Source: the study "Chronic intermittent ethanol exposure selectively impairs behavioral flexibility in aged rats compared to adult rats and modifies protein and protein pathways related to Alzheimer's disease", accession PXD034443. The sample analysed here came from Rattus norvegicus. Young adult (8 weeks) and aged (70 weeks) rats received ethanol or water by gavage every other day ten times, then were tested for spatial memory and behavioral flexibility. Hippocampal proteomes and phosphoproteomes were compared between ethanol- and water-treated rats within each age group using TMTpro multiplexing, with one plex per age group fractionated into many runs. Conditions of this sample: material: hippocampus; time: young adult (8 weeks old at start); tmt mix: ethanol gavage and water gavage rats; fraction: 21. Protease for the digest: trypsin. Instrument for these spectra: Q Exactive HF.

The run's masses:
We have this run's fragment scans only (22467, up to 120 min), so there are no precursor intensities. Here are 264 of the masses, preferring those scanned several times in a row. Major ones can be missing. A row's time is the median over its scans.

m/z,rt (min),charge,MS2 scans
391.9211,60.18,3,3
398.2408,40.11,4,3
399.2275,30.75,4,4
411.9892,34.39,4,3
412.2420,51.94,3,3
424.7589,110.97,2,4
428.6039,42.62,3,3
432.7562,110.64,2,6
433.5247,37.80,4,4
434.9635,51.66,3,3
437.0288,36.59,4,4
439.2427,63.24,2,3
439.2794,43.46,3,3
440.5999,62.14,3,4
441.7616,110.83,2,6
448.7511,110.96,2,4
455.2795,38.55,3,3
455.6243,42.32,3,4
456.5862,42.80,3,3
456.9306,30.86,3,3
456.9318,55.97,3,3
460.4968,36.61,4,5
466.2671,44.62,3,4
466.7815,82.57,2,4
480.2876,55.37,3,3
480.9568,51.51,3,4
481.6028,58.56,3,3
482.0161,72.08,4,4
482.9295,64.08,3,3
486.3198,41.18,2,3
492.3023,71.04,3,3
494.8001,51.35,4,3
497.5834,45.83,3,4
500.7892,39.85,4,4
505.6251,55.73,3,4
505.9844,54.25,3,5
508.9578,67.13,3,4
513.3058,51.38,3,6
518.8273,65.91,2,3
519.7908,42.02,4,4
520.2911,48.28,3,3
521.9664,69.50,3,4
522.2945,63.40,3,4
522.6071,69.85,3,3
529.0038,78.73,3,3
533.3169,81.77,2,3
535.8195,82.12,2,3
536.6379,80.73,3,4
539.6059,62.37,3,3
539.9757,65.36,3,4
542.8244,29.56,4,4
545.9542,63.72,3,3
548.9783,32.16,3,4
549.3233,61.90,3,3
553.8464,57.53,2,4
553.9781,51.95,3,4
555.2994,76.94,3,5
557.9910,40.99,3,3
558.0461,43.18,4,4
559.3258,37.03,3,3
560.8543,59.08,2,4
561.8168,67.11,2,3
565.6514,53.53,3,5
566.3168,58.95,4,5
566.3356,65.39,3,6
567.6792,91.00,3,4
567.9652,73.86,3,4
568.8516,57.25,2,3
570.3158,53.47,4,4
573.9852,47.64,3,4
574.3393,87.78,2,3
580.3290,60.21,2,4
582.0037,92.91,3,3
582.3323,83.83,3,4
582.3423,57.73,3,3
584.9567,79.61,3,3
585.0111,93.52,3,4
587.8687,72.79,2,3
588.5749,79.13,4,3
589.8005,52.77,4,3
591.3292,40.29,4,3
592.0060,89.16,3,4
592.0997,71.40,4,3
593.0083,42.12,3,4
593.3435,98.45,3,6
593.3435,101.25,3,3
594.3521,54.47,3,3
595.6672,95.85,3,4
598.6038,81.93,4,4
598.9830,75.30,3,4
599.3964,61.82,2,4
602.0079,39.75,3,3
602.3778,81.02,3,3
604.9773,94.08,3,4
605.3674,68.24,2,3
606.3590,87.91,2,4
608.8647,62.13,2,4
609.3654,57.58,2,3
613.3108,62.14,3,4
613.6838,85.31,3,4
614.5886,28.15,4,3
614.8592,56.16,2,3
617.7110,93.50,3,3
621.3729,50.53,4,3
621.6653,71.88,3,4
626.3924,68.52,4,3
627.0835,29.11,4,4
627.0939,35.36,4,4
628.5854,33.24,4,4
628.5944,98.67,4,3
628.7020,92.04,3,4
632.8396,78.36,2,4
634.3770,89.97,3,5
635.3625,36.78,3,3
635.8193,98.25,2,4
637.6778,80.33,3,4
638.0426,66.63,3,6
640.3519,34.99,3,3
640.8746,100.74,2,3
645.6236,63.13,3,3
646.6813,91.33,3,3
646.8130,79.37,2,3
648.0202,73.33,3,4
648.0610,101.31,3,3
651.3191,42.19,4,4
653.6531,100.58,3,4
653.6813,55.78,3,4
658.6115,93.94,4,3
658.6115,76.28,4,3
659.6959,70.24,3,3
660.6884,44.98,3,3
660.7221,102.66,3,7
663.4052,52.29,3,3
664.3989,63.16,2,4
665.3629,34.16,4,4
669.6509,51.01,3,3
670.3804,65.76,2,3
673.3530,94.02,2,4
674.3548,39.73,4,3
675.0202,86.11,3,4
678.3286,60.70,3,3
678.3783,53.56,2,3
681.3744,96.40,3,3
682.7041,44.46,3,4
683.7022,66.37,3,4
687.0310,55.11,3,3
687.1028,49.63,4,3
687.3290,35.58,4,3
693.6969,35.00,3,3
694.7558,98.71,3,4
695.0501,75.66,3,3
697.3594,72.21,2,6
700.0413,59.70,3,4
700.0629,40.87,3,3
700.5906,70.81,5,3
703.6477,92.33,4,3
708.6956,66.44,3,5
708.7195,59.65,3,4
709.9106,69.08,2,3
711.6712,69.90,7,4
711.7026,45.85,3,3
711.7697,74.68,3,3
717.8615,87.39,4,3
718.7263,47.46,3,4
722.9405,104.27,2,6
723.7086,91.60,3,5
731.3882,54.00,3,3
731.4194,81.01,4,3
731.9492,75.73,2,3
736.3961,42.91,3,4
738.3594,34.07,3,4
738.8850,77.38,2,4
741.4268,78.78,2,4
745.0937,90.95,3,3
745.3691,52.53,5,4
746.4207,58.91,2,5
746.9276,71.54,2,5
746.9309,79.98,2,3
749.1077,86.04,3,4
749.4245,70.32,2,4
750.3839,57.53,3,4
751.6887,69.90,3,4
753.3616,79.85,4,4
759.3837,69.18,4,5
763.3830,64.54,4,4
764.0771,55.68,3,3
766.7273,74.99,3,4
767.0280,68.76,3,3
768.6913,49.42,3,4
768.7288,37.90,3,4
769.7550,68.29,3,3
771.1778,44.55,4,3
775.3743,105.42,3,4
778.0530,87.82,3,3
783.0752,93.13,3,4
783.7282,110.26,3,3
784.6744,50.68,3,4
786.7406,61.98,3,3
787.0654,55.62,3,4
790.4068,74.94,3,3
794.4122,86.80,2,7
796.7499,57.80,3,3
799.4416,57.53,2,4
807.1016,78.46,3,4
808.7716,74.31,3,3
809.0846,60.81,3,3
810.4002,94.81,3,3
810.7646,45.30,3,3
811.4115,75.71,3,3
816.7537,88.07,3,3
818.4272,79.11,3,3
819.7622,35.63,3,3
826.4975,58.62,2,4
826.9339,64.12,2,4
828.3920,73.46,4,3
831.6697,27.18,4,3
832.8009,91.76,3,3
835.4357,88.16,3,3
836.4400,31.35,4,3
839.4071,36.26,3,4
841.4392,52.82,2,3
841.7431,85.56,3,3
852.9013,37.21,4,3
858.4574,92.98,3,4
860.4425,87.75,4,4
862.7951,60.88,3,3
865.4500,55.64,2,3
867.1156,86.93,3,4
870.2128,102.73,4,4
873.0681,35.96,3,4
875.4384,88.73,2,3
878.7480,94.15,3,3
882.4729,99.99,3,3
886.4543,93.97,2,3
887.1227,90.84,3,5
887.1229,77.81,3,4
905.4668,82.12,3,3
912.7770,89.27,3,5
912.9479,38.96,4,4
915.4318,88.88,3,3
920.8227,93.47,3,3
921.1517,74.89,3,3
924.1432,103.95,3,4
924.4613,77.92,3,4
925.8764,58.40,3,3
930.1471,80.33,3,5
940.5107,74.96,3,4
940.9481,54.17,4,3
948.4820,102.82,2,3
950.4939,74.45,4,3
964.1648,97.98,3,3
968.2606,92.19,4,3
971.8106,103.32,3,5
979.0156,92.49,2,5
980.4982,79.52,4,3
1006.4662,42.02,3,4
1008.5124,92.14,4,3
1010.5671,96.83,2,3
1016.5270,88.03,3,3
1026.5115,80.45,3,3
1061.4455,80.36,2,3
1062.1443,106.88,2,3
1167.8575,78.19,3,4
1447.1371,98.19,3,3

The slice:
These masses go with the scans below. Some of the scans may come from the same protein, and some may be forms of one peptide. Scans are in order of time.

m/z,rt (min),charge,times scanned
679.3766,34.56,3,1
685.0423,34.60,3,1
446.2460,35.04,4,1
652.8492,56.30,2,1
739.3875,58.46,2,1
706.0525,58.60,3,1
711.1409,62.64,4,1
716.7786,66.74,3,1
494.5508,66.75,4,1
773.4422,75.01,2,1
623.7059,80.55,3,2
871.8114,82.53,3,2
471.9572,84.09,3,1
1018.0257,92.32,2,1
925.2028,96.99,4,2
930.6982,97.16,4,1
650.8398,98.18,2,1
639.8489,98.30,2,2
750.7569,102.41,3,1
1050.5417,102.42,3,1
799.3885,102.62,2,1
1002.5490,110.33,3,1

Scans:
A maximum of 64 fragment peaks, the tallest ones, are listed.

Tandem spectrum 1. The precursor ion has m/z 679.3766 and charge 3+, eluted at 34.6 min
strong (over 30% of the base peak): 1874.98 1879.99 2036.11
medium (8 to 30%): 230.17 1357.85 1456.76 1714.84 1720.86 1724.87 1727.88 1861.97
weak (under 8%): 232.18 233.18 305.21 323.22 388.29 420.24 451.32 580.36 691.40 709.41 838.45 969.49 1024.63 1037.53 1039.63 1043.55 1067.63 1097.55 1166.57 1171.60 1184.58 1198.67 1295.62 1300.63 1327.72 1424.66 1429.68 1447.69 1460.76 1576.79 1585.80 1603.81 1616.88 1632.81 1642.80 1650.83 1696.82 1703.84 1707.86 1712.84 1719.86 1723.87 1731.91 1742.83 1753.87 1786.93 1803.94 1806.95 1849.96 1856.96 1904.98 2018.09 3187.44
Proposed peptide: [+304.2071]-DK[+304.2071]SQMEEEK[+304.2071]
ID confidence: near certain, 99%
Source protein: 1-phosphatidylinositol 4,5-bisphosphate phosphodiesterase beta-1 (Plcb1, P10687)
Fragment ions:
* 305.21 = intact tag
* 420.24 = b1
* 451.32 = y1
* 580.36 = y2
* 691.40 = y3-H2O
* 709.41 = y3
* 838.45 = y4
* 969.49 = y5
* 1039.63 = a4
* 1067.63 = b4
* 1097.55 = y6
* 1166.57 = y7-H2O
* 1184.58 = y7
* 1198.67 = b5
* 1327.72 = b6
* 1456.76 = b7
* 1585.80 = b8
* 1616.88 = y8
* 2036.11 = precursor

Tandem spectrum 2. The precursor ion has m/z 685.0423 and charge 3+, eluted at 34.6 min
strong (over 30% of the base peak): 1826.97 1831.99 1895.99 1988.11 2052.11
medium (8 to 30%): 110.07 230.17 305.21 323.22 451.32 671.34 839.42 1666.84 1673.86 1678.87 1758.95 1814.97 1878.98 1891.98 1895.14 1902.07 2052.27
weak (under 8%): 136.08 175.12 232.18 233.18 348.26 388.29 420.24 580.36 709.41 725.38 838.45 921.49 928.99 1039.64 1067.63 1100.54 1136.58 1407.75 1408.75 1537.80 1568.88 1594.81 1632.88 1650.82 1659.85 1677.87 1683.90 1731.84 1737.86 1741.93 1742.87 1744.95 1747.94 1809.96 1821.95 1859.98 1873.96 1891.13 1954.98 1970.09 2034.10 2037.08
Proposed peptide: [+304.2071]-DK[+304.2071]SQM[+15.9949]EEEK[+304.2071] isolated at M+1
ID confidence: very likely, 90%
Source protein: 1-phosphatidylinositol 4,5-bisphosphate phosphodiesterase beta-1 (Plcb1, P10687)
Fragment ions:
* 305.21 = intact tag
* 420.24 = b1
* 451.32 = y1
* 580.36 = y2
* 709.41 = y3
* 838.45 = y4
* 921.49 = y5-CH4SO
* 1039.64 = a4
* 1067.63 = b4
* 1136.58 = y7-CH4SO
* 1408.75 = b7-CH4SO
* 1537.80 = b8-CH4SO
* 1568.88 = y8-CH4SO
* 1632.88 = y8
* 2052.11 = precursor

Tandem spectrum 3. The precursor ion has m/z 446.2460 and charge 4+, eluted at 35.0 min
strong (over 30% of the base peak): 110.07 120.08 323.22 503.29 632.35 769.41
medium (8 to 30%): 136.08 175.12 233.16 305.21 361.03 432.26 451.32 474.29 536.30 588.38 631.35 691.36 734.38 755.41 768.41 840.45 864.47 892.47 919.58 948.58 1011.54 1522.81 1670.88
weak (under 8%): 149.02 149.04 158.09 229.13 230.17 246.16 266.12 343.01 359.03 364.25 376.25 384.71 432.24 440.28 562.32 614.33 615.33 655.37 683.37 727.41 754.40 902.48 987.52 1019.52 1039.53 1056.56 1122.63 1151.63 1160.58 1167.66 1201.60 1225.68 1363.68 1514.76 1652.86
Proposed peptide: [+304.2071]-LFGSSFAHQASVAR
ID confidence: near certain, 99%
Source protein: Tripeptidyl-peptidase 1 (Tpp1, Q9EQV6)
Fragment ions:
* 110.07 = imm H
* 120.08 = imm F
* 158.09 = y1-NH3
* 175.12 = y1
* 229.13 = y2-NH3
* 246.16 = y2
* 305.21 = intact tag
* 384.71 = y7^2+
* 432.26 = y4
* 503.29 = y5
* 614.33 = y6-NH3
* 631.35 = y6
* 768.41 = y7
* 1160.58 = y11

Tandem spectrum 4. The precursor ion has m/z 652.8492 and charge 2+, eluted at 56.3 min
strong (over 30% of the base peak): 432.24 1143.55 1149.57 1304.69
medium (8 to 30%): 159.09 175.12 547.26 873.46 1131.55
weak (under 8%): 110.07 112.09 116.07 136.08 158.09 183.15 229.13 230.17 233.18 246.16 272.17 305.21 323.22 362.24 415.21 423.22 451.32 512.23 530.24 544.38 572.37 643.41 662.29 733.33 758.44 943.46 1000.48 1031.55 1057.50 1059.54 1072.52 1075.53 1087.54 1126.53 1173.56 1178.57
Proposed peptide: [+304.2071]-GPLADDWAR
ID confidence: near certain, 99%
Source protein: Membrane-associated phosphatidylinositol transfer protein 1 (Pitpnm1, Q5U2N3)
Fragment ions:
* 112.09 = imm R-NH3
* 158.09 = y1-NH3
* 159.09 = imm W
* 175.12 = y1
* 229.13 = y2-NH3
* 246.16 = y2
* 305.21 = intact tag
* 362.24 = b1
* 415.21 = y3-NH3
* 432.24 = y3
* 512.23 = internal PLADD
* 530.24 = y4-NH3
* 544.38 = a3
* 547.26 = y4
* 572.37 = b3
* 643.41 = b4
* 662.29 = y5
* 733.33 = y6
* 758.44 = b5
* 873.46 = b6
* 943.46 = y8
* 1031.55 = a7
* 1059.54 = b7
* 1304.69 = precursor

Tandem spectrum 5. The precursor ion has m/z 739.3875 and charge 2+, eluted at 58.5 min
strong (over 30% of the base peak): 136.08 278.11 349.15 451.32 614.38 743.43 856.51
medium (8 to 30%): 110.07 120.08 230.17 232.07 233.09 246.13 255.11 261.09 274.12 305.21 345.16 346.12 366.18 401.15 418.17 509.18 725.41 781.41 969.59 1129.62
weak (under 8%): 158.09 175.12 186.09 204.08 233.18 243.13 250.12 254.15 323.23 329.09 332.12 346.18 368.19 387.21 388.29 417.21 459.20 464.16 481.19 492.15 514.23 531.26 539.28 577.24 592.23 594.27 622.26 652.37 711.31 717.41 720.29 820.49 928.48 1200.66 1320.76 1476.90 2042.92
Proposed peptide: YNAC[+57.0215]ILEYK[+304.2071]
ID confidence: near certain, 99%
Source protein: Damage-specific DNA binding protein 1 (Ddb1, A0ABK0LHY0)
Fragment ions:
* 136.08 = imm Y
* 158.09 = internal NA-CO
* 186.09 = internal NA
* 204.08 = internal AC[+57.0215]-CO
* 232.07 = internal AC[+57.0215]
* 243.13 = internal LE
* 246.13 = internal C[+57.0215]I-CO
* 250.12 = a2
* 261.09 = b2-NH3
* 274.12 = internal C[+57.0215]I
* 278.11 = b2
* 305.21 = intact tag
* 332.12 = b3-NH3
* 345.16 = internal AC[+57.0215]I
* 346.12 = internal NAC[+57.0215]
* 349.15 = b3
* 387.21 = internal C[+57.0215]IL
* 451.32 = y1
* 459.20 = internal NAC[+57.0215]I
* 481.19 = a4
* 492.15 = b4-NH3
* 509.18 = b4
* 594.27 = a5
* 614.38 = y2
* 622.26 = b5
* 725.41 = y3-H2O
* 743.43 = y3
* 856.51 = y4
* 969.59 = y5
* 1129.62 = y6
* 1200.66 = y7

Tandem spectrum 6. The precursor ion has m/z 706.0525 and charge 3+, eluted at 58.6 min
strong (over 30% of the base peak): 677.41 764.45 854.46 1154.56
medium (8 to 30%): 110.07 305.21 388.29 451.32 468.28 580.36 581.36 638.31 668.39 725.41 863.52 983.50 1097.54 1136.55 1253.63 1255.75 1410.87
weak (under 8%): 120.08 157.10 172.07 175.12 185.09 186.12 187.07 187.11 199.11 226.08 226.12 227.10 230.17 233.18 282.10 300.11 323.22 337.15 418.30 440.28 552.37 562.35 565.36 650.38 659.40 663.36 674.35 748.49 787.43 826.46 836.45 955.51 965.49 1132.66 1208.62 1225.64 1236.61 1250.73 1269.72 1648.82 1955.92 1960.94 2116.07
Proposed peptide: [+304.2071]-YLSGEENGVVSPEK[+304.2071]
ID confidence: near certain, 99%
Source protein: 1-phosphatidylinositol 4,5-bisphosphate phosphodiesterase beta-1 (Plcb1, P10687)
Fragment ions:
* 157.10 = internal GV
* 172.07 = internal NG
* 185.09 = internal SP
* 187.07 = internal GE
* 187.11 = internal VS
* 199.11 = internal PE-CO
* 227.10 = internal PE
* 305.21 = intact tag
* 440.28 = a1
* 451.32 = y1
* 468.28 = b1
* 562.35 = y2-H2O
* 580.36 = y2
* 581.36 = b2
* 650.38 = b3-H2O
* 659.40 = y3-H2O
* 668.39 = b3
* 677.41 = y3
* 725.41 = b4
* 764.45 = y4
* 826.46 = a5
* 836.45 = b5-H2O
* 854.46 = b5
* 863.52 = y5
* 955.51 = a6
* 965.49 = b6-H2O
* 983.50 = b6
* 1097.54 = b7
* 1136.55 = b8-H2O
* 1154.56 = b8
* 1225.64 = a9
* 1236.61 = b9-NH3
* 1253.63 = b9

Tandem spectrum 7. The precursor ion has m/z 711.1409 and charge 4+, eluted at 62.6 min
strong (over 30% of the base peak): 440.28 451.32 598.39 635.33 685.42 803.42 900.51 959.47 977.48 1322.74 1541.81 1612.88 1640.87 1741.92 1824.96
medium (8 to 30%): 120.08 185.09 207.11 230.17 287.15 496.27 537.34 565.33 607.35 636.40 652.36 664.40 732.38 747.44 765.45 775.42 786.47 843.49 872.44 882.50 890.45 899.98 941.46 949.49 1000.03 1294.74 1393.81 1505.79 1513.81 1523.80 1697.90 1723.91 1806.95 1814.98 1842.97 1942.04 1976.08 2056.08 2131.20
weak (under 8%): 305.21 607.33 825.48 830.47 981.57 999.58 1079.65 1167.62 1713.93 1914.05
Proposed peptide: [+304.2071]-FRPSFPASSPYVTTVGGTSFK[+304.2071]
ID confidence: near certain, 99%
Source protein: Tripeptidyl-peptidase 1 (Tpp1, Q9EQV6)
Fragment ions:
* 120.08 = imm F
* 185.09 = internal PS
* 305.21 = intact tag
* 451.32 = y1
* 598.39 = y2
* 685.42 = y3
* 786.47 = y4
* 825.48 = y5-H2O
* 843.49 = y5
* 882.50 = y6-H2O
* 900.51 = y6
* 981.57 = y7-H2O
* 999.58 = y7
* 1000.03 = b16^2+
* 1513.81 = a11
* 1523.80 = b11-H2O
* 1541.81 = b11
* 1612.88 = a12
* 1640.87 = b12
* 1713.93 = a13
* 1723.91 = b13-H2O
* 1741.92 = b13
* 1814.98 = a14
* 1824.96 = b14-H2O
* 1842.97 = b14
* 1914.05 = a15
* 1942.04 = b15
* 2056.08 = b17

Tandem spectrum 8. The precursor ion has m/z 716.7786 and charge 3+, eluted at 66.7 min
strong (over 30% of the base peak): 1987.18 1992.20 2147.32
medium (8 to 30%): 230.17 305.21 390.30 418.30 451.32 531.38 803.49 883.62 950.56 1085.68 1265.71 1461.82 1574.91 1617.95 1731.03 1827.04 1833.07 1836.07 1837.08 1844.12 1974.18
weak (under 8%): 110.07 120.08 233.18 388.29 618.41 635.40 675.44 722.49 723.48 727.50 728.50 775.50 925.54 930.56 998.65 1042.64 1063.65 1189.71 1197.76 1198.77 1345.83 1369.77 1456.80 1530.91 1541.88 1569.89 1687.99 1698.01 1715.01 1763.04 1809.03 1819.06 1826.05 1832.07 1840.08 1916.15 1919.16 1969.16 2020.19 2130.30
Proposed peptide: [+304.2071]-IISGQFLSDK[+304.2071]K[+304.2071]
ID confidence: near certain, 99%
Source protein: 1-phosphatidylinositol 4,5-bisphosphate phosphodiesterase beta-1 (Plcb1, P10687)
Fragment ions:
* 120.08 = imm F
* 305.21 = intact tag
* 390.30 = a1
* 418.30 = b1
* 451.32 = y1
* 531.38 = b2
* 618.41 = b3
* 675.44 = b4
* 775.50 = a5
* 803.49 = b5
* 883.62 = y2
* 950.56 = b6
* 998.65 = y3
* 1063.65 = b7
* 1085.68 = y4
* 1198.77 = y5
* 1265.71 = b9
* 1345.83 = y6
* 1530.91 = y8
* 1617.95 = y9
* 1698.01 = b10
* 1731.03 = y10

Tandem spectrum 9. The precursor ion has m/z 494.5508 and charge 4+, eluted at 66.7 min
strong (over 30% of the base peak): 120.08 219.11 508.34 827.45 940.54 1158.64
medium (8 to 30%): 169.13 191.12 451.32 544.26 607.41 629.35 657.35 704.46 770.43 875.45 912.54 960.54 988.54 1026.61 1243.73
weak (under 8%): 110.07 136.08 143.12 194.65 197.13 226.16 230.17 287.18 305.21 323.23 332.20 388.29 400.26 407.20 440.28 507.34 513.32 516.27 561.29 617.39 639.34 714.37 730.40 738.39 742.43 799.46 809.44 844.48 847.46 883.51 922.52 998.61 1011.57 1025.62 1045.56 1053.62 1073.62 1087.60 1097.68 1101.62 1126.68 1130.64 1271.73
Proposed peptide: FALPTAHHILGLPVGK[+304.2071]
ID confidence: near certain, 99%
Source protein: NADH-cytochrome b5 reductase 1 (Cyb5r1, Q5EB81)
Fragment ions:
* 110.07 = imm H
* 120.08 = imm F
* 169.13 = internal PV-CO
* 191.12 = a2
* 197.13 = internal PV
* 219.11 = b2
* 226.16 = y1^2+
* 305.21 = intact tag
* 332.20 = b3
* 407.20 = internal PTAH
* 451.32 = y1
* 508.34 = y2
* 544.26 = internal PTAHH
* 607.41 = y3
* 657.35 = internal PTAHHI
* 704.46 = y4
* 738.39 = b7
* 847.46 = a8
* 875.45 = b8
* 960.54 = a9
* 988.54 = b9
* 1073.62 = a10
* 1101.62 = b10
* 1130.64 = a11
* 1158.64 = b11
* 1243.73 = a12
* 1271.73 = b12

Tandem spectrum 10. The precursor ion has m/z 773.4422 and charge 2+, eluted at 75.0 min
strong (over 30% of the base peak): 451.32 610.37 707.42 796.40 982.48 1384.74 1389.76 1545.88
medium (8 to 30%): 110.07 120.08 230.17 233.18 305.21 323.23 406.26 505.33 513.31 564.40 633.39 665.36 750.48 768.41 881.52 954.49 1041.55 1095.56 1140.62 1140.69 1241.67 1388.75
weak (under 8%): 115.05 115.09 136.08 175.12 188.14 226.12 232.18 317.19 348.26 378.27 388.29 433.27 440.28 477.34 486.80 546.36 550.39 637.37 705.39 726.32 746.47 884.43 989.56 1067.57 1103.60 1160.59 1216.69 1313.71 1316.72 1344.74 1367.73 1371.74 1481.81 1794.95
Proposed peptide: [+304.2071]-TVC[+57.0215]MWLK[+304.2071]
ID confidence: near certain, 99%
Source protein: Neuronal pentraxin-1 (Nptx1, P47971)
Fragment ions:
* 305.21 = intact tag
* 378.27 = a1
* 406.26 = b1
* 451.32 = y1
* 477.34 = a2
* 505.33 = b2
* 564.40 = y2
* 637.37 = a3
* 665.36 = b3
* 750.48 = y3
* 768.41 = a4
* 796.40 = b4
* 881.52 = y4
* 954.49 = a5
* 982.48 = b5
* 1041.55 = y5
* 1067.57 = a6
* 1095.56 = b6
* 1140.62 = y6
* 1545.88 = precursor

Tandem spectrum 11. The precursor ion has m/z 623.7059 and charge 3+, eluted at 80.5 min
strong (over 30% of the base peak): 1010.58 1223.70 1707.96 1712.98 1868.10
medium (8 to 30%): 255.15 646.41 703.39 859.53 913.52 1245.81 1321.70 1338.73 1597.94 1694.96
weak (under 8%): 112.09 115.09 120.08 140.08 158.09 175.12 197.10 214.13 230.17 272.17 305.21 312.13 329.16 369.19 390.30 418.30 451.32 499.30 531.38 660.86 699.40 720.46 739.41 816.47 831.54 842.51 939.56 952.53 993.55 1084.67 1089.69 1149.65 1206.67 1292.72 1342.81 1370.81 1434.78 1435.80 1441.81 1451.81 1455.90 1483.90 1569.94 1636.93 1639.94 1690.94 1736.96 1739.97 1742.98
Proposed peptide: [+304.2071]-LLN[+0.9840]GRPPLGFLNPR
ID confidence: near certain, 99%
Source protein: Tripeptidyl-peptidase 1 (Tpp1, Q9EQV6)
Fragment ions:
* 112.09 = imm R-NH3
* 120.08 = imm F
* 158.09 = y1-NH3
* 175.12 = y1
* 214.13 = internal GR
* 255.15 = y2-NH3
* 272.17 = y2
* 305.21 = intact tag
* 329.16 = internal N[+0.9840]GR
* 369.19 = y3-NH3
* 390.30 = a1
* 418.30 = b1
* 499.30 = y4
* 531.38 = b2
* 646.41 = b3
* 703.39 = y6
* 816.47 = y7
* 831.54 = a5
* 842.51 = b5-NH3
* 859.53 = b5
* 913.52 = y8
* 939.56 = b6-NH3
* 993.55 = y9-NH3
* 1010.58 = y9
* 1149.65 = y10-NH3
* 1206.67 = y11-NH3
* 1223.70 = y11
* 1321.70 = y12-NH3
* 1338.73 = y12
* 1342.81 = a10
* 1370.81 = b10
* 1434.78 = y13-NH3
* 1435.80 = y13-NH3 13C
* 1451.81 = y13
* 1455.90 = a11
* 1483.90 = b11
* 1569.94 = a12
* 1597.94 = b12

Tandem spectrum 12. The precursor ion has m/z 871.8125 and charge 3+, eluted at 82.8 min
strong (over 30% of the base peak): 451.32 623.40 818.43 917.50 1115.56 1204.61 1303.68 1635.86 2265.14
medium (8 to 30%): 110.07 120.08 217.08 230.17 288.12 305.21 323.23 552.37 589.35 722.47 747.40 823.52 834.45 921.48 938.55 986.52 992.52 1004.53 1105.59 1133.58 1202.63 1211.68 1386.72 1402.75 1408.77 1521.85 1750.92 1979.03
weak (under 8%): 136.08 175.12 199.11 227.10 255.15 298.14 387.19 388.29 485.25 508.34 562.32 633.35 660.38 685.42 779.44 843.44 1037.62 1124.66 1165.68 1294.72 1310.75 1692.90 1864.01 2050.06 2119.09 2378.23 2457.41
Proposed peptide: [+304.2071]-EQANAVSEAVVSSVN[+0.9840]TVATK[+304.2071]
ID confidence: near certain, 99%
Source protein: Gamma-synuclein (Sncg, Q63544)
Fragment ions:
* 217.08 = internal SE
* 288.12 = internal SEA
* 305.21 = intact tag
* 387.19 = internal AVSE
* 451.32 = y1
* 552.37 = y2
* 562.32 = b2
* 623.40 = y3
* 633.35 = b3
* 722.47 = y4
* 747.40 = b4
* 818.43 = b5
* 823.52 = y5
* 917.50 = b6
* 938.55 = y6
* 986.52 = b7-H2O
* 1004.53 = b7
* 1037.62 = y7
* 1115.56 = b8-H2O
* 1133.58 = b8
* 1204.61 = b9
* 1211.68 = y9
* 1303.68 = b10
* 1310.75 = y10
* 1402.75 = b11

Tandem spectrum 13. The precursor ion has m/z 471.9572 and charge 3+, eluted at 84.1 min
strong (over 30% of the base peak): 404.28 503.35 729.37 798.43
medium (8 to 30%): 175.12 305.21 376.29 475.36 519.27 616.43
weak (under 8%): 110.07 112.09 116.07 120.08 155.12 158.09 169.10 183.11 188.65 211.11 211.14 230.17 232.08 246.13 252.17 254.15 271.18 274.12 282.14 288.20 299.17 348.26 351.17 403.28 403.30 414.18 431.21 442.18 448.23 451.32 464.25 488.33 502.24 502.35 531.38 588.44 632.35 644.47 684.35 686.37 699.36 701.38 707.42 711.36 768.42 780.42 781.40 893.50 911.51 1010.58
Proposed peptide: [+304.2071]-VVLPS[-18.0106]LAC[+57.0215]LR
ID confidence: very likely, 90%
Source protein: 1-phosphatidylinositol 4,5-bisphosphate phosphodiesterase beta-1 (Plcb1, P10687)
Fragment ions:
* 112.09 = imm R-NH3
* 155.12 = internal S[-18.0106]L-CO
* 158.09 = y1-NH3
* 175.12 = y1
* 183.11 = internal S[-18.0106]L
* 211.14 = internal LP
* 232.08 = internal AC[+57.0215]
* 246.13 = internal C[+57.0215]L-CO
* 254.15 = internal S[-18.0106]LA
* 271.18 = y2-NH3
* 274.12 = internal C[+57.0215]L
* 288.20 = y2
* 305.21 = intact tag
* 376.29 = a1
* 404.28 = b1
* 414.18 = internal S[-18.0106]LAC[+57.0215]
* 431.21 = y3-NH3
* 448.23 = y3
* 475.36 = a2
* 502.24 = y4-NH3
* 503.35 = b2
* 519.27 = y4
* 588.44 = a3
* 616.43 = b3
* 632.35 = y5
* 684.35 = y6-NH3
* 701.38 = y6
* 780.42 = y7-H2O
* 781.40 = y7-NH3
* 798.43 = y7
* 893.50 = y8-H2O
* 911.51 = y8
* 1010.58 = y9

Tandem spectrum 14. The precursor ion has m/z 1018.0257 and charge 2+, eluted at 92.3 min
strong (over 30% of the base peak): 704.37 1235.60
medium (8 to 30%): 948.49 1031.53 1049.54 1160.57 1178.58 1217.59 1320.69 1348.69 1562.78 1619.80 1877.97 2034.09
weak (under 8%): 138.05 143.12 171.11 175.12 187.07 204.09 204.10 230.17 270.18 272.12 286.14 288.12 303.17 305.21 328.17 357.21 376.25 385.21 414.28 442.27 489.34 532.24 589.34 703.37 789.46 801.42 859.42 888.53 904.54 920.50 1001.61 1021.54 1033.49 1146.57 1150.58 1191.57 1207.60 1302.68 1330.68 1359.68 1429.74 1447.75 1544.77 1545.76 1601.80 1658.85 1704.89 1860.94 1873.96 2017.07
Proposed peptide: [+304.2071]-HFDPFTEGIVDGIVAN
ID confidence: near certain, 99%
Source protein: 1-phosphatidylinositol 4,5-bisphosphate phosphodiesterase beta-1 (Plcb1, P10687)
Fragment ions:
* 143.12 = internal GI-CO
* 171.11 = internal GI
* 187.07 = y2-NH3
* 204.10 = y2
* 270.18 = internal GIV
* 272.12 = internal VDG
* 286.14 = y3-NH3
* 288.12 = internal TEG
* 303.17 = y3
* 305.21 = intact tag
* 385.21 = internal GIVD
* 414.28 = a1
* 442.27 = b1
* 532.24 = internal PFTEG
* 589.34 = b2
* 704.37 = b3
* 801.42 = b4
* 920.50 = a5
* 948.49 = b5
* 1021.54 = a6
* 1031.53 = b6-H2O
* 1049.54 = b6
* 1150.58 = a7
* 1160.57 = b7-H2O
* 1178.58 = b7
* 1207.60 = a8
* 1217.59 = b8-H2O
* 1235.60 = b8
* 1320.69 = a9
* 1330.68 = b9-H2O
* 1348.69 = b9
* 1429.74 = b10-H2O
* 1447.75 = b10
* 1544.77 = b11-H2O
* 1562.78 = b11
* 1601.80 = b12-H2O
* 1619.80 = b12

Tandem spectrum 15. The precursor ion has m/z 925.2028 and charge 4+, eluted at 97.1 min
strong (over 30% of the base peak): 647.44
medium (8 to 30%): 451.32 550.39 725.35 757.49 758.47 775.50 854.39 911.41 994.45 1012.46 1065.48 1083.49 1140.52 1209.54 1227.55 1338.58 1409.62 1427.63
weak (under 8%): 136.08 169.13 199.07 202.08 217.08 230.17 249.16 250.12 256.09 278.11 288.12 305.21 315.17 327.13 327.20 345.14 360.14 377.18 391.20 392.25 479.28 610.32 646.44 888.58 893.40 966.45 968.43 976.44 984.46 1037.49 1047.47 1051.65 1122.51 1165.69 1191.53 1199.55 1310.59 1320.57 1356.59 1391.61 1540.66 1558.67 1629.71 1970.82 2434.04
Proposed peptide: [+304.2071]-SSMDEGTAGSEAMATEEMSNLVNYIQPVK[+304.2071]
ID confidence: near certain, 99%
Source protein: 1-phosphatidylinositol 4,5-bisphosphate phosphodiesterase beta-1 (Plcb1, P10687)
Fragment ions:
* 136.08 = imm Y
* 199.07 = internal SE-H2O
* 202.08 = internal SN
* 217.08 = internal SE
* 250.12 = internal NY-CO
* 278.11 = internal NY
* 288.12 = internal EGT
* 305.21 = intact tag
* 315.17 = internal SNL
* 327.20 = internal NLV
* 345.14 = internal AGSE
* 360.14 = internal TEE
* 377.18 = internal VNY
* 391.20 = internal NYI
* 392.25 = b1
* 451.32 = y1
* 479.28 = b2
* 550.39 = y2
* 610.32 = b3
* 647.44 = y3
* 725.35 = b4
* 757.49 = y4-H2O
* 758.47 = y4-NH3
* 775.50 = y4
* 854.39 = b5
* 888.58 = y5
* 893.40 = b6-H2O
* 911.41 = b6
* 984.46 = a7
* 994.45 = b7-H2O
* 1012.46 = b7
* 1051.65 = y6
* 1065.48 = b8-H2O
* 1083.49 = b8
* 1122.51 = b9-H2O
* 1140.52 = b9
* 1165.69 = y7
* 1199.55 = a10
* 1209.54 = b10-H2O
* 1227.55 = b10
* 1338.58 = b11-H2O
* 1356.59 = b11
* 1409.62 = b12-H2O
* 1427.63 = b12
* 1540.66 = b13-H2O
* 1558.67 = b13
* 1629.71 = b14
* 1970.82 = b17-H2O
* 2434.04 = b21

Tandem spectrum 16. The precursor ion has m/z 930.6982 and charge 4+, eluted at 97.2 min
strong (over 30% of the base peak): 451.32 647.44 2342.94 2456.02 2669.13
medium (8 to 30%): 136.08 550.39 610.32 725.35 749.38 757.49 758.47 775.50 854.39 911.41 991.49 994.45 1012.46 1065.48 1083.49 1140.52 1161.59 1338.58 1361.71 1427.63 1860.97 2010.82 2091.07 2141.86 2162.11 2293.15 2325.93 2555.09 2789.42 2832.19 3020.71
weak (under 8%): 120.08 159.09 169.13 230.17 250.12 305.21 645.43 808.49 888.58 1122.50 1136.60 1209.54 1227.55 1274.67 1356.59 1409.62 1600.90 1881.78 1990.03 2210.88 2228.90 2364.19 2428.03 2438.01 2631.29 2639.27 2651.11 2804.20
Compared with scan 15, the neutral mass is about 21.98 Da heavier. Recurring here: scan 15's b10, b11, b12, y1, y2, y3, y4 and y5. Shifted by that mass: that scan's b21 to 2456.02.
Proposed peptide: [+304.2071]-SSMDEGTAGSEAMATEEMSNLVNYIQPVK[+304.2071] + a sodium ion in place of a proton (+21.982 Da) (site open)
ID confidence: very likely, 90%
Source protein: 1-phosphatidylinositol 4,5-bisphosphate phosphodiesterase beta-1 (Plcb1, P10687)
Fragment ions:
* 136.08 = imm Y
* 305.21 = intact tag
* 451.32 = y1
* 550.39 = y2
* 610.32 = b3
* 647.44 = y3
* 725.35 = b4
* 757.49 = y4-H2O
* 758.47 = y4-NH3
* 775.50 = y4
* 854.39 = b5
* 888.58 = y5
* 911.41 = b6
* 994.45 = b7-H2O
* 1012.46 = b7
* 1065.48 = b8-H2O
* 1083.49 = b8
* 1122.50 = b9-H2O
* 1140.52 = b9
* 1209.54 = b10-H2O
* 1227.55 = b10
* 1338.58 = b11-H2O
* 1356.59 = b11
* 1409.62 = b12-H2O
* 1427.63 = b12
* 1881.78 = b16
* 1990.03 = y14
* 2010.82 = b17
* 2091.07 = y15
* 2141.86 = b18
* 2162.11 = y16
* 2210.88 = b19-H2O
* 2228.90 = b19
* 2293.15 = y17
* 2325.93 = b20-NH3
* 2342.94 = b20
* 2364.19 = y18
* 2428.03 = a21
* 2438.01 = b21-H2O
* 2456.02 = b21
* 2555.09 = b22
* 2651.11 = b23-H2O
* 2669.13 = b23
* 2804.20 = a24
* 2832.19 = b24

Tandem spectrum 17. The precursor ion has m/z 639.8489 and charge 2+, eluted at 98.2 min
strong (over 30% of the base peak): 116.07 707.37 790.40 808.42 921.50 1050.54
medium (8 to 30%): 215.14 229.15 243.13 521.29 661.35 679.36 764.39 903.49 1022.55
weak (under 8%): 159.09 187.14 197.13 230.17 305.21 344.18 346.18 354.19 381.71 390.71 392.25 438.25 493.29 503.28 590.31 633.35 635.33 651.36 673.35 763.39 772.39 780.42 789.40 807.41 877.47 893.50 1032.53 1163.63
Proposed peptide: [+304.2071]-SEWTLELP
ID confidence: near certain, 99%
Source protein: Branched-chain-amino-acid aminotransferase, cytosolic (Bcat1, P54690)
Fragment ions:
* 116.07 = y1
* 159.09 = imm W
* 187.14 = internal TL-CO
* 197.13 = internal TL-H2O
* 215.14 = internal TL
* 229.15 = y2
* 243.13 = internal LE
* 305.21 = intact tag
* 344.18 = internal TLE
* 392.25 = b1
* 493.29 = a2
* 503.28 = b2-H2O
* 521.29 = b2
* 707.37 = b3
* 780.42 = a4
* 790.40 = b4-H2O
* 808.42 = b4
* 893.50 = a5
* 903.49 = b5-H2O
* 921.50 = b5
* 1022.55 = a6
* 1032.53 = b6-H2O
* 1050.54 = b6
* 1163.63 = b7

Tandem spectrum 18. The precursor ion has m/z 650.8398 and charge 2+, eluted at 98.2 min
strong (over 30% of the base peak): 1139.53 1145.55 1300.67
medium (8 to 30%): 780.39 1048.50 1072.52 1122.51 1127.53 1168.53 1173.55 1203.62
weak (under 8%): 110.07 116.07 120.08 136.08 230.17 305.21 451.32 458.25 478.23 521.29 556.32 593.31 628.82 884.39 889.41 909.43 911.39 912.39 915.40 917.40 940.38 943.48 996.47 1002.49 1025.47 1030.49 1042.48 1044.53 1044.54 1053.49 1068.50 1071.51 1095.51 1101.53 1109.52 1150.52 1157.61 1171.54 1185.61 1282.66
Proposed peptide: [+304.2071]-SEWTLELP with a sodium ion in place of a proton (+21.982 Da); the site is not settled
ID confidence: toss-up, 40%
Other possibilities: anything else [toss-up, 60%]
Source protein: Branched-chain-amino-acid aminotransferase, cytosolic (Bcat1, P54690), if the peptide is right
Fragment ions:
* 116.07 = y1
* 305.21 = intact tag
* 521.29 = b2
* 780.39 = y6
* 909.43 = y7
* 1044.53 = a6
* 1072.52 = b6
* 1157.61 = a7
* 1185.61 = b7
* 1300.67 = precursor

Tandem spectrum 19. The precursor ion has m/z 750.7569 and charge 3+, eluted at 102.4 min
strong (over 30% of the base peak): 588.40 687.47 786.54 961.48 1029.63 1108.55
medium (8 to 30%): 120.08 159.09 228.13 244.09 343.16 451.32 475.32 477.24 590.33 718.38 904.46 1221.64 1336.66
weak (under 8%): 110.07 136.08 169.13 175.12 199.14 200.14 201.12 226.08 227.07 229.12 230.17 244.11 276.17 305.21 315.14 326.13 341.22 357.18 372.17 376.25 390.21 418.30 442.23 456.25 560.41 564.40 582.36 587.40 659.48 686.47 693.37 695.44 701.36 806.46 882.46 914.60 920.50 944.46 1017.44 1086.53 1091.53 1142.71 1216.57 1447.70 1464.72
Proposed peptide: [+304.2071]-AVIVVQDIFGWQLSNTR
ID confidence: near certain, 99%
Source protein: Carboxymethylenebutenolidase homolog (Cmbl, Q7TP52)
Fragment ions:
* 120.08 = imm F
* 159.09 = imm W
* 175.12 = y1
* 199.14 = internal VV
* 200.14 = internal VQ-CO
* 201.12 = internal LS
* 228.13 = internal VQ
* 229.12 = internal DI
* 244.09 = internal QD
* 244.11 = internal GW
* 276.17 = y2
* 305.21 = intact tag
* 315.14 = internal WQ
* 343.16 = internal VQD
* 357.18 = internal QDI
* 372.17 = internal GWQ
* 376.25 = b1
* 390.21 = y3
* 442.23 = internal VVQD
* 456.25 = internal VQDI
* 475.32 = b2
* 477.24 = y4
* 560.41 = a3
* 588.40 = b3
* 590.33 = y5
* 659.48 = a4
* 687.47 = b4
* 701.36 = y6-NH3
* 718.38 = y6
* 786.54 = b5
* 904.46 = y7
* 914.60 = b6
* 944.46 = y8-NH3
* 961.48 = y8
* 1029.63 = b7
* 1091.53 = y9-NH3
* 1108.55 = y9
* 1142.71 = b8
* 1221.64 = y10
* 1336.66 = y11
* 1447.70 = y12-NH3
* 1464.72 = y12

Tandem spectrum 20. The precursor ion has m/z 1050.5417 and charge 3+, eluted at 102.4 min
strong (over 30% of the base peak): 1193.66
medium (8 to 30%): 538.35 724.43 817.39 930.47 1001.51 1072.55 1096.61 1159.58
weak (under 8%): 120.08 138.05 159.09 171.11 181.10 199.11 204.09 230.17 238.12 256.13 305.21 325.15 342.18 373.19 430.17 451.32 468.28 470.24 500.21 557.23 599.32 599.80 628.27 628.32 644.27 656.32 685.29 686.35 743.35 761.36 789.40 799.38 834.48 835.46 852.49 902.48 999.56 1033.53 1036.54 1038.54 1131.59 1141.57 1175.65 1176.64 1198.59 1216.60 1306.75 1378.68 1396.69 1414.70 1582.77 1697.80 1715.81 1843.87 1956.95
Proposed peptide: [+304.2071]-YMSMLAASGPTWDQLPPFQWSK[+304.2071]
ID confidence: near certain, 99%
Source protein: Putative phospholipase B-like 2 (Plbd2, Q4QQW8)
Fragment ions:
* 120.08 = imm F
* 159.09 = imm W
* 171.11 = internal PT-CO
* 181.10 = internal PT-H2O
* 199.11 = internal PT
* 238.12 = internal GPT-H2O
* 256.13 = internal GPT
* 305.21 = intact tag
* 342.18 = internal PPF
* 373.19 = internal PFQ
* 430.17 = internal WDQ
* 451.32 = y1
* 468.28 = b1
* 470.24 = internal PPFQ
* 500.21 = internal PTWD
* 538.35 = y2
* 599.32 = b2
* 628.27 = internal PTWDQ
* 656.32 = internal PPFQW
* 686.35 = b3
* 724.43 = y3
* 743.35 = internal PPFQWS
* 789.40 = a4
* 799.38 = b4-H2O
* 817.39 = b4
* 834.48 = y4-H2O
* 835.46 = y4-NH3
* 852.49 = y4
* 902.48 = a5
* 930.47 = b5
* 999.56 = y5
* 1001.51 = b6
* 1072.55 = b7
* 1096.61 = y6
* 1131.59 = a8
* 1141.57 = b8-H2O
* 1159.58 = b8
* 1175.65 = y7-H2O
* 1176.64 = y7-NH3
* 1193.66 = y7
* 1198.59 = b9-H2O
* 1216.60 = b9
* 1306.75 = y8
* 1396.69 = b11-H2O
* 1414.70 = b11
* 1582.77 = b12-H2O
* 1697.80 = b13-H2O
* 1715.81 = b13
* 1843.87 = b14
* 1956.95 = b15

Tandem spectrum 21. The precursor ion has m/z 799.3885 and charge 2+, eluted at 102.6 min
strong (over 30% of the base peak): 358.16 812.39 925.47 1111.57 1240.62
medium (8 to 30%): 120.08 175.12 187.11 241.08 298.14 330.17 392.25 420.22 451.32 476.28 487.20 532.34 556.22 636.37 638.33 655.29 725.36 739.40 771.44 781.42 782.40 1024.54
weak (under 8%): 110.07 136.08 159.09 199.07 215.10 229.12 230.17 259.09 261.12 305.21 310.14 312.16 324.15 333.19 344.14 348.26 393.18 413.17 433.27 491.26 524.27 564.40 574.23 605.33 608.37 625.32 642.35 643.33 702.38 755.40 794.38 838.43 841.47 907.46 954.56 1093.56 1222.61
Proposed peptide: [+42.0106]-TDVESVISSFASSAR
ID confidence: near certain, 99%
Source protein: cAMP-dependent protein kinase inhibitor beta (Pkib, P27775)
Fragment ions:
* 120.08 = imm F
* 175.12 = y1
* 187.11 = internal SV
* 215.10 = internal DV
* 229.12 = internal VE
* 241.08 = b2-H2O
* 259.09 = b2
* 330.17 = a3
* 333.19 = y3
* 344.14 = internal DVE
* 358.16 = b3
* 393.18 = internal SSFA
* 420.22 = y4
* 487.20 = b4
* 491.26 = y5
* 556.22 = b5-H2O
* 574.23 = b5
* 638.33 = y6
* 655.29 = b6-H2O
* 725.36 = y7
* 794.38 = y8-H2O
* 812.39 = y8
* 907.46 = y9-H2O
* 925.47 = y9
* 1024.54 = y10
* 1093.56 = y11-H2O
* 1111.57 = y11
* 1222.61 = y12-H2O
* 1240.62 = y12

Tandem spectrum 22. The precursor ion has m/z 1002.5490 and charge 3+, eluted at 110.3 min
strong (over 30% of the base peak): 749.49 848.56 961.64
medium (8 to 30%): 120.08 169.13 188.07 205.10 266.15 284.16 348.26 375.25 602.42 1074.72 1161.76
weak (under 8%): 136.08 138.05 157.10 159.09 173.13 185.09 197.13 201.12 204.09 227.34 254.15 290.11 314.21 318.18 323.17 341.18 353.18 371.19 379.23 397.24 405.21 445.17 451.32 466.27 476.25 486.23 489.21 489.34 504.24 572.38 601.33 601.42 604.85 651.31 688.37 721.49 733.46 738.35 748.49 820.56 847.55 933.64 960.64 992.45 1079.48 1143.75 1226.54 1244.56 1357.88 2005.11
Proposed peptide: [+304.2071]-ALLFVILSPVGSYFSNGTFSPVSLW
ID confidence: near certain, 99%
Source protein: Branched-chain-amino-acid aminotransferase, cytosolic (Bcat1, P54690)
Fragment ions:
* 120.08 = imm F
* 136.08 = imm Y
* 157.10 = internal VG
* 159.09 = imm W
* 169.13 = internal PV-CO
* 173.13 = internal LS-CO
* 185.09 = internal SP
* 197.13 = internal PV
* 201.12 = internal LS
* 205.10 = y1
* 254.15 = internal PVG
* 266.15 = internal SPV-H2O
* 284.16 = internal SPV
* 314.21 = internal ILS
* 318.18 = y2
* 341.18 = internal SPVG
* 348.26 = a1
* 371.19 = internal SPVS
* 397.24 = internal LSPV
* 405.21 = y3
* 489.34 = b2
* 504.24 = internal PVGSY
* 601.33 = y5
* 602.42 = b3
* 651.31 = internal PVGSYF
* 688.37 = y6
* 721.49 = a4
* 749.49 = b4
* 820.56 = a5
* 848.56 = b5
* 933.64 = a6
* 961.64 = b6
* 1074.72 = b7
* 1143.75 = b8-H2O
* 1161.76 = b8
* 1357.88 = b10

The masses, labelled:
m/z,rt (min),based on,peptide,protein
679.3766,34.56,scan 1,[+304.2071]-DK[+304.2071]SQMEEEK[+304.2071],Plcb1
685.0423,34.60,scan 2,[+304.2071]-DK[+304.2071]SQM[+15.9949]EEEK[+304.2071] isolated at M+1,Plcb1
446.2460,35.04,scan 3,[+304.2071]-LFGSSFAHQASVAR,Tpp1
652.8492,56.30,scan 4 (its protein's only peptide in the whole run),[+304.2071]-GPLADDWAR,Pitpnm1 (rests on one peptide)
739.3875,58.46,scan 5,YNAC[+57.0215]ILEYK[+304.2071],Ddb1
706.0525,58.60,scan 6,[+304.2071]-YLSGEENGVVSPEK[+304.2071],Plcb1
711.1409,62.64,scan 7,[+304.2071]-FRPSFPASSPYVTTVGGTSFK[+304.2071],Tpp1
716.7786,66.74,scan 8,[+304.2071]-IISGQFLSDK[+304.2071]K[+304.2071],Plcb1
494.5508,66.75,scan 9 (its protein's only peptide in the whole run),FALPTAHHILGLPVGK[+304.2071],Cyb5r1 (rests on one peptide)
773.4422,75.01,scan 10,[+304.2071]-TVC[+57.0215]MWLK[+304.2071],Nptx1
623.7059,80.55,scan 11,[+304.2071]-LLN[+0.9840]GRPPLGFLNPR,Tpp1
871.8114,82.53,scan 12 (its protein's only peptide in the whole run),[+304.2071]-EQANAVSEAVVSSVN[+0.9840]TVATK[+304.2071],Sncg (rests on one peptide)
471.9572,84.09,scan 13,[+304.2071]-VVLPS[-18.0106]LAC[+57.0215]LR,Plcb1
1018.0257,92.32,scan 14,[+304.2071]-HFDPFTEGIVDGIVAN,Plcb1
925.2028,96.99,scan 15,[+304.2071]-SSMDEGTAGSEAMATEEMSNLVNYIQPVK[+304.2071],Plcb1
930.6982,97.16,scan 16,[+304.2071]-SSMDEGTAGSEAMATEEMSNLVNYIQPVK[+304.2071] + a sodium ion in place of a proton (+21.982 Da) (site open),Plcb1
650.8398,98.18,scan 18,[+304.2071]-SEWTLELP with a sodium ion in place of a proton (+21.982 Da); the site is not settled (only a guess),"Bcat1, if the peptide is right"
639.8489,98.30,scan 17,[+304.2071]-SEWTLELP,Bcat1
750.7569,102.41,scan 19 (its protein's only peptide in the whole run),[+304.2071]-AVIVVQDIFGWQLSNTR,Cmbl (rests on one peptide)
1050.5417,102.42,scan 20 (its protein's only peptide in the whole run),[+304.2071]-YMSMLAASGPTWDQLPPFQWSK[+304.2071],Plbd2 (rests on one peptide)
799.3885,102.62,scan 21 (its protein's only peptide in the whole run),[+42.0106]-TDVESVISSFASSAR,Pkib (rests on one peptide)
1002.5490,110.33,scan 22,[+304.2071]-ALLFVILSPVGSYFSNGTFSPVSLW,Bcat1

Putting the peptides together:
- Scans 1, 2, 6, 8, 13, 14, 15 and 16: 6 peptides of 1-phosphatidylinositol 4,5-bisphosphate phosphodiesterase beta-1 (Plcb1, P10687). These scans cover residues 298-311, 523-551, 661-676, 682-692, 737-746 and 1087-1095 of its 1216 residues.
- Scans 3, 7 and 11: 3 peptides of Tripeptidyl-peptidase 1 (Tpp1, Q9EQV6). These scans cover residues 246-259, 374-394 and 493-506 of its 563 residues.
- Scans 17 and 22: 2 peptides of Branched-chain-amino-acid aminotransferase, cytosolic (Bcat1, P54690). These scans cover residues 206-230 and 404-411 of its 411 residues. Scan 18 may belong here too.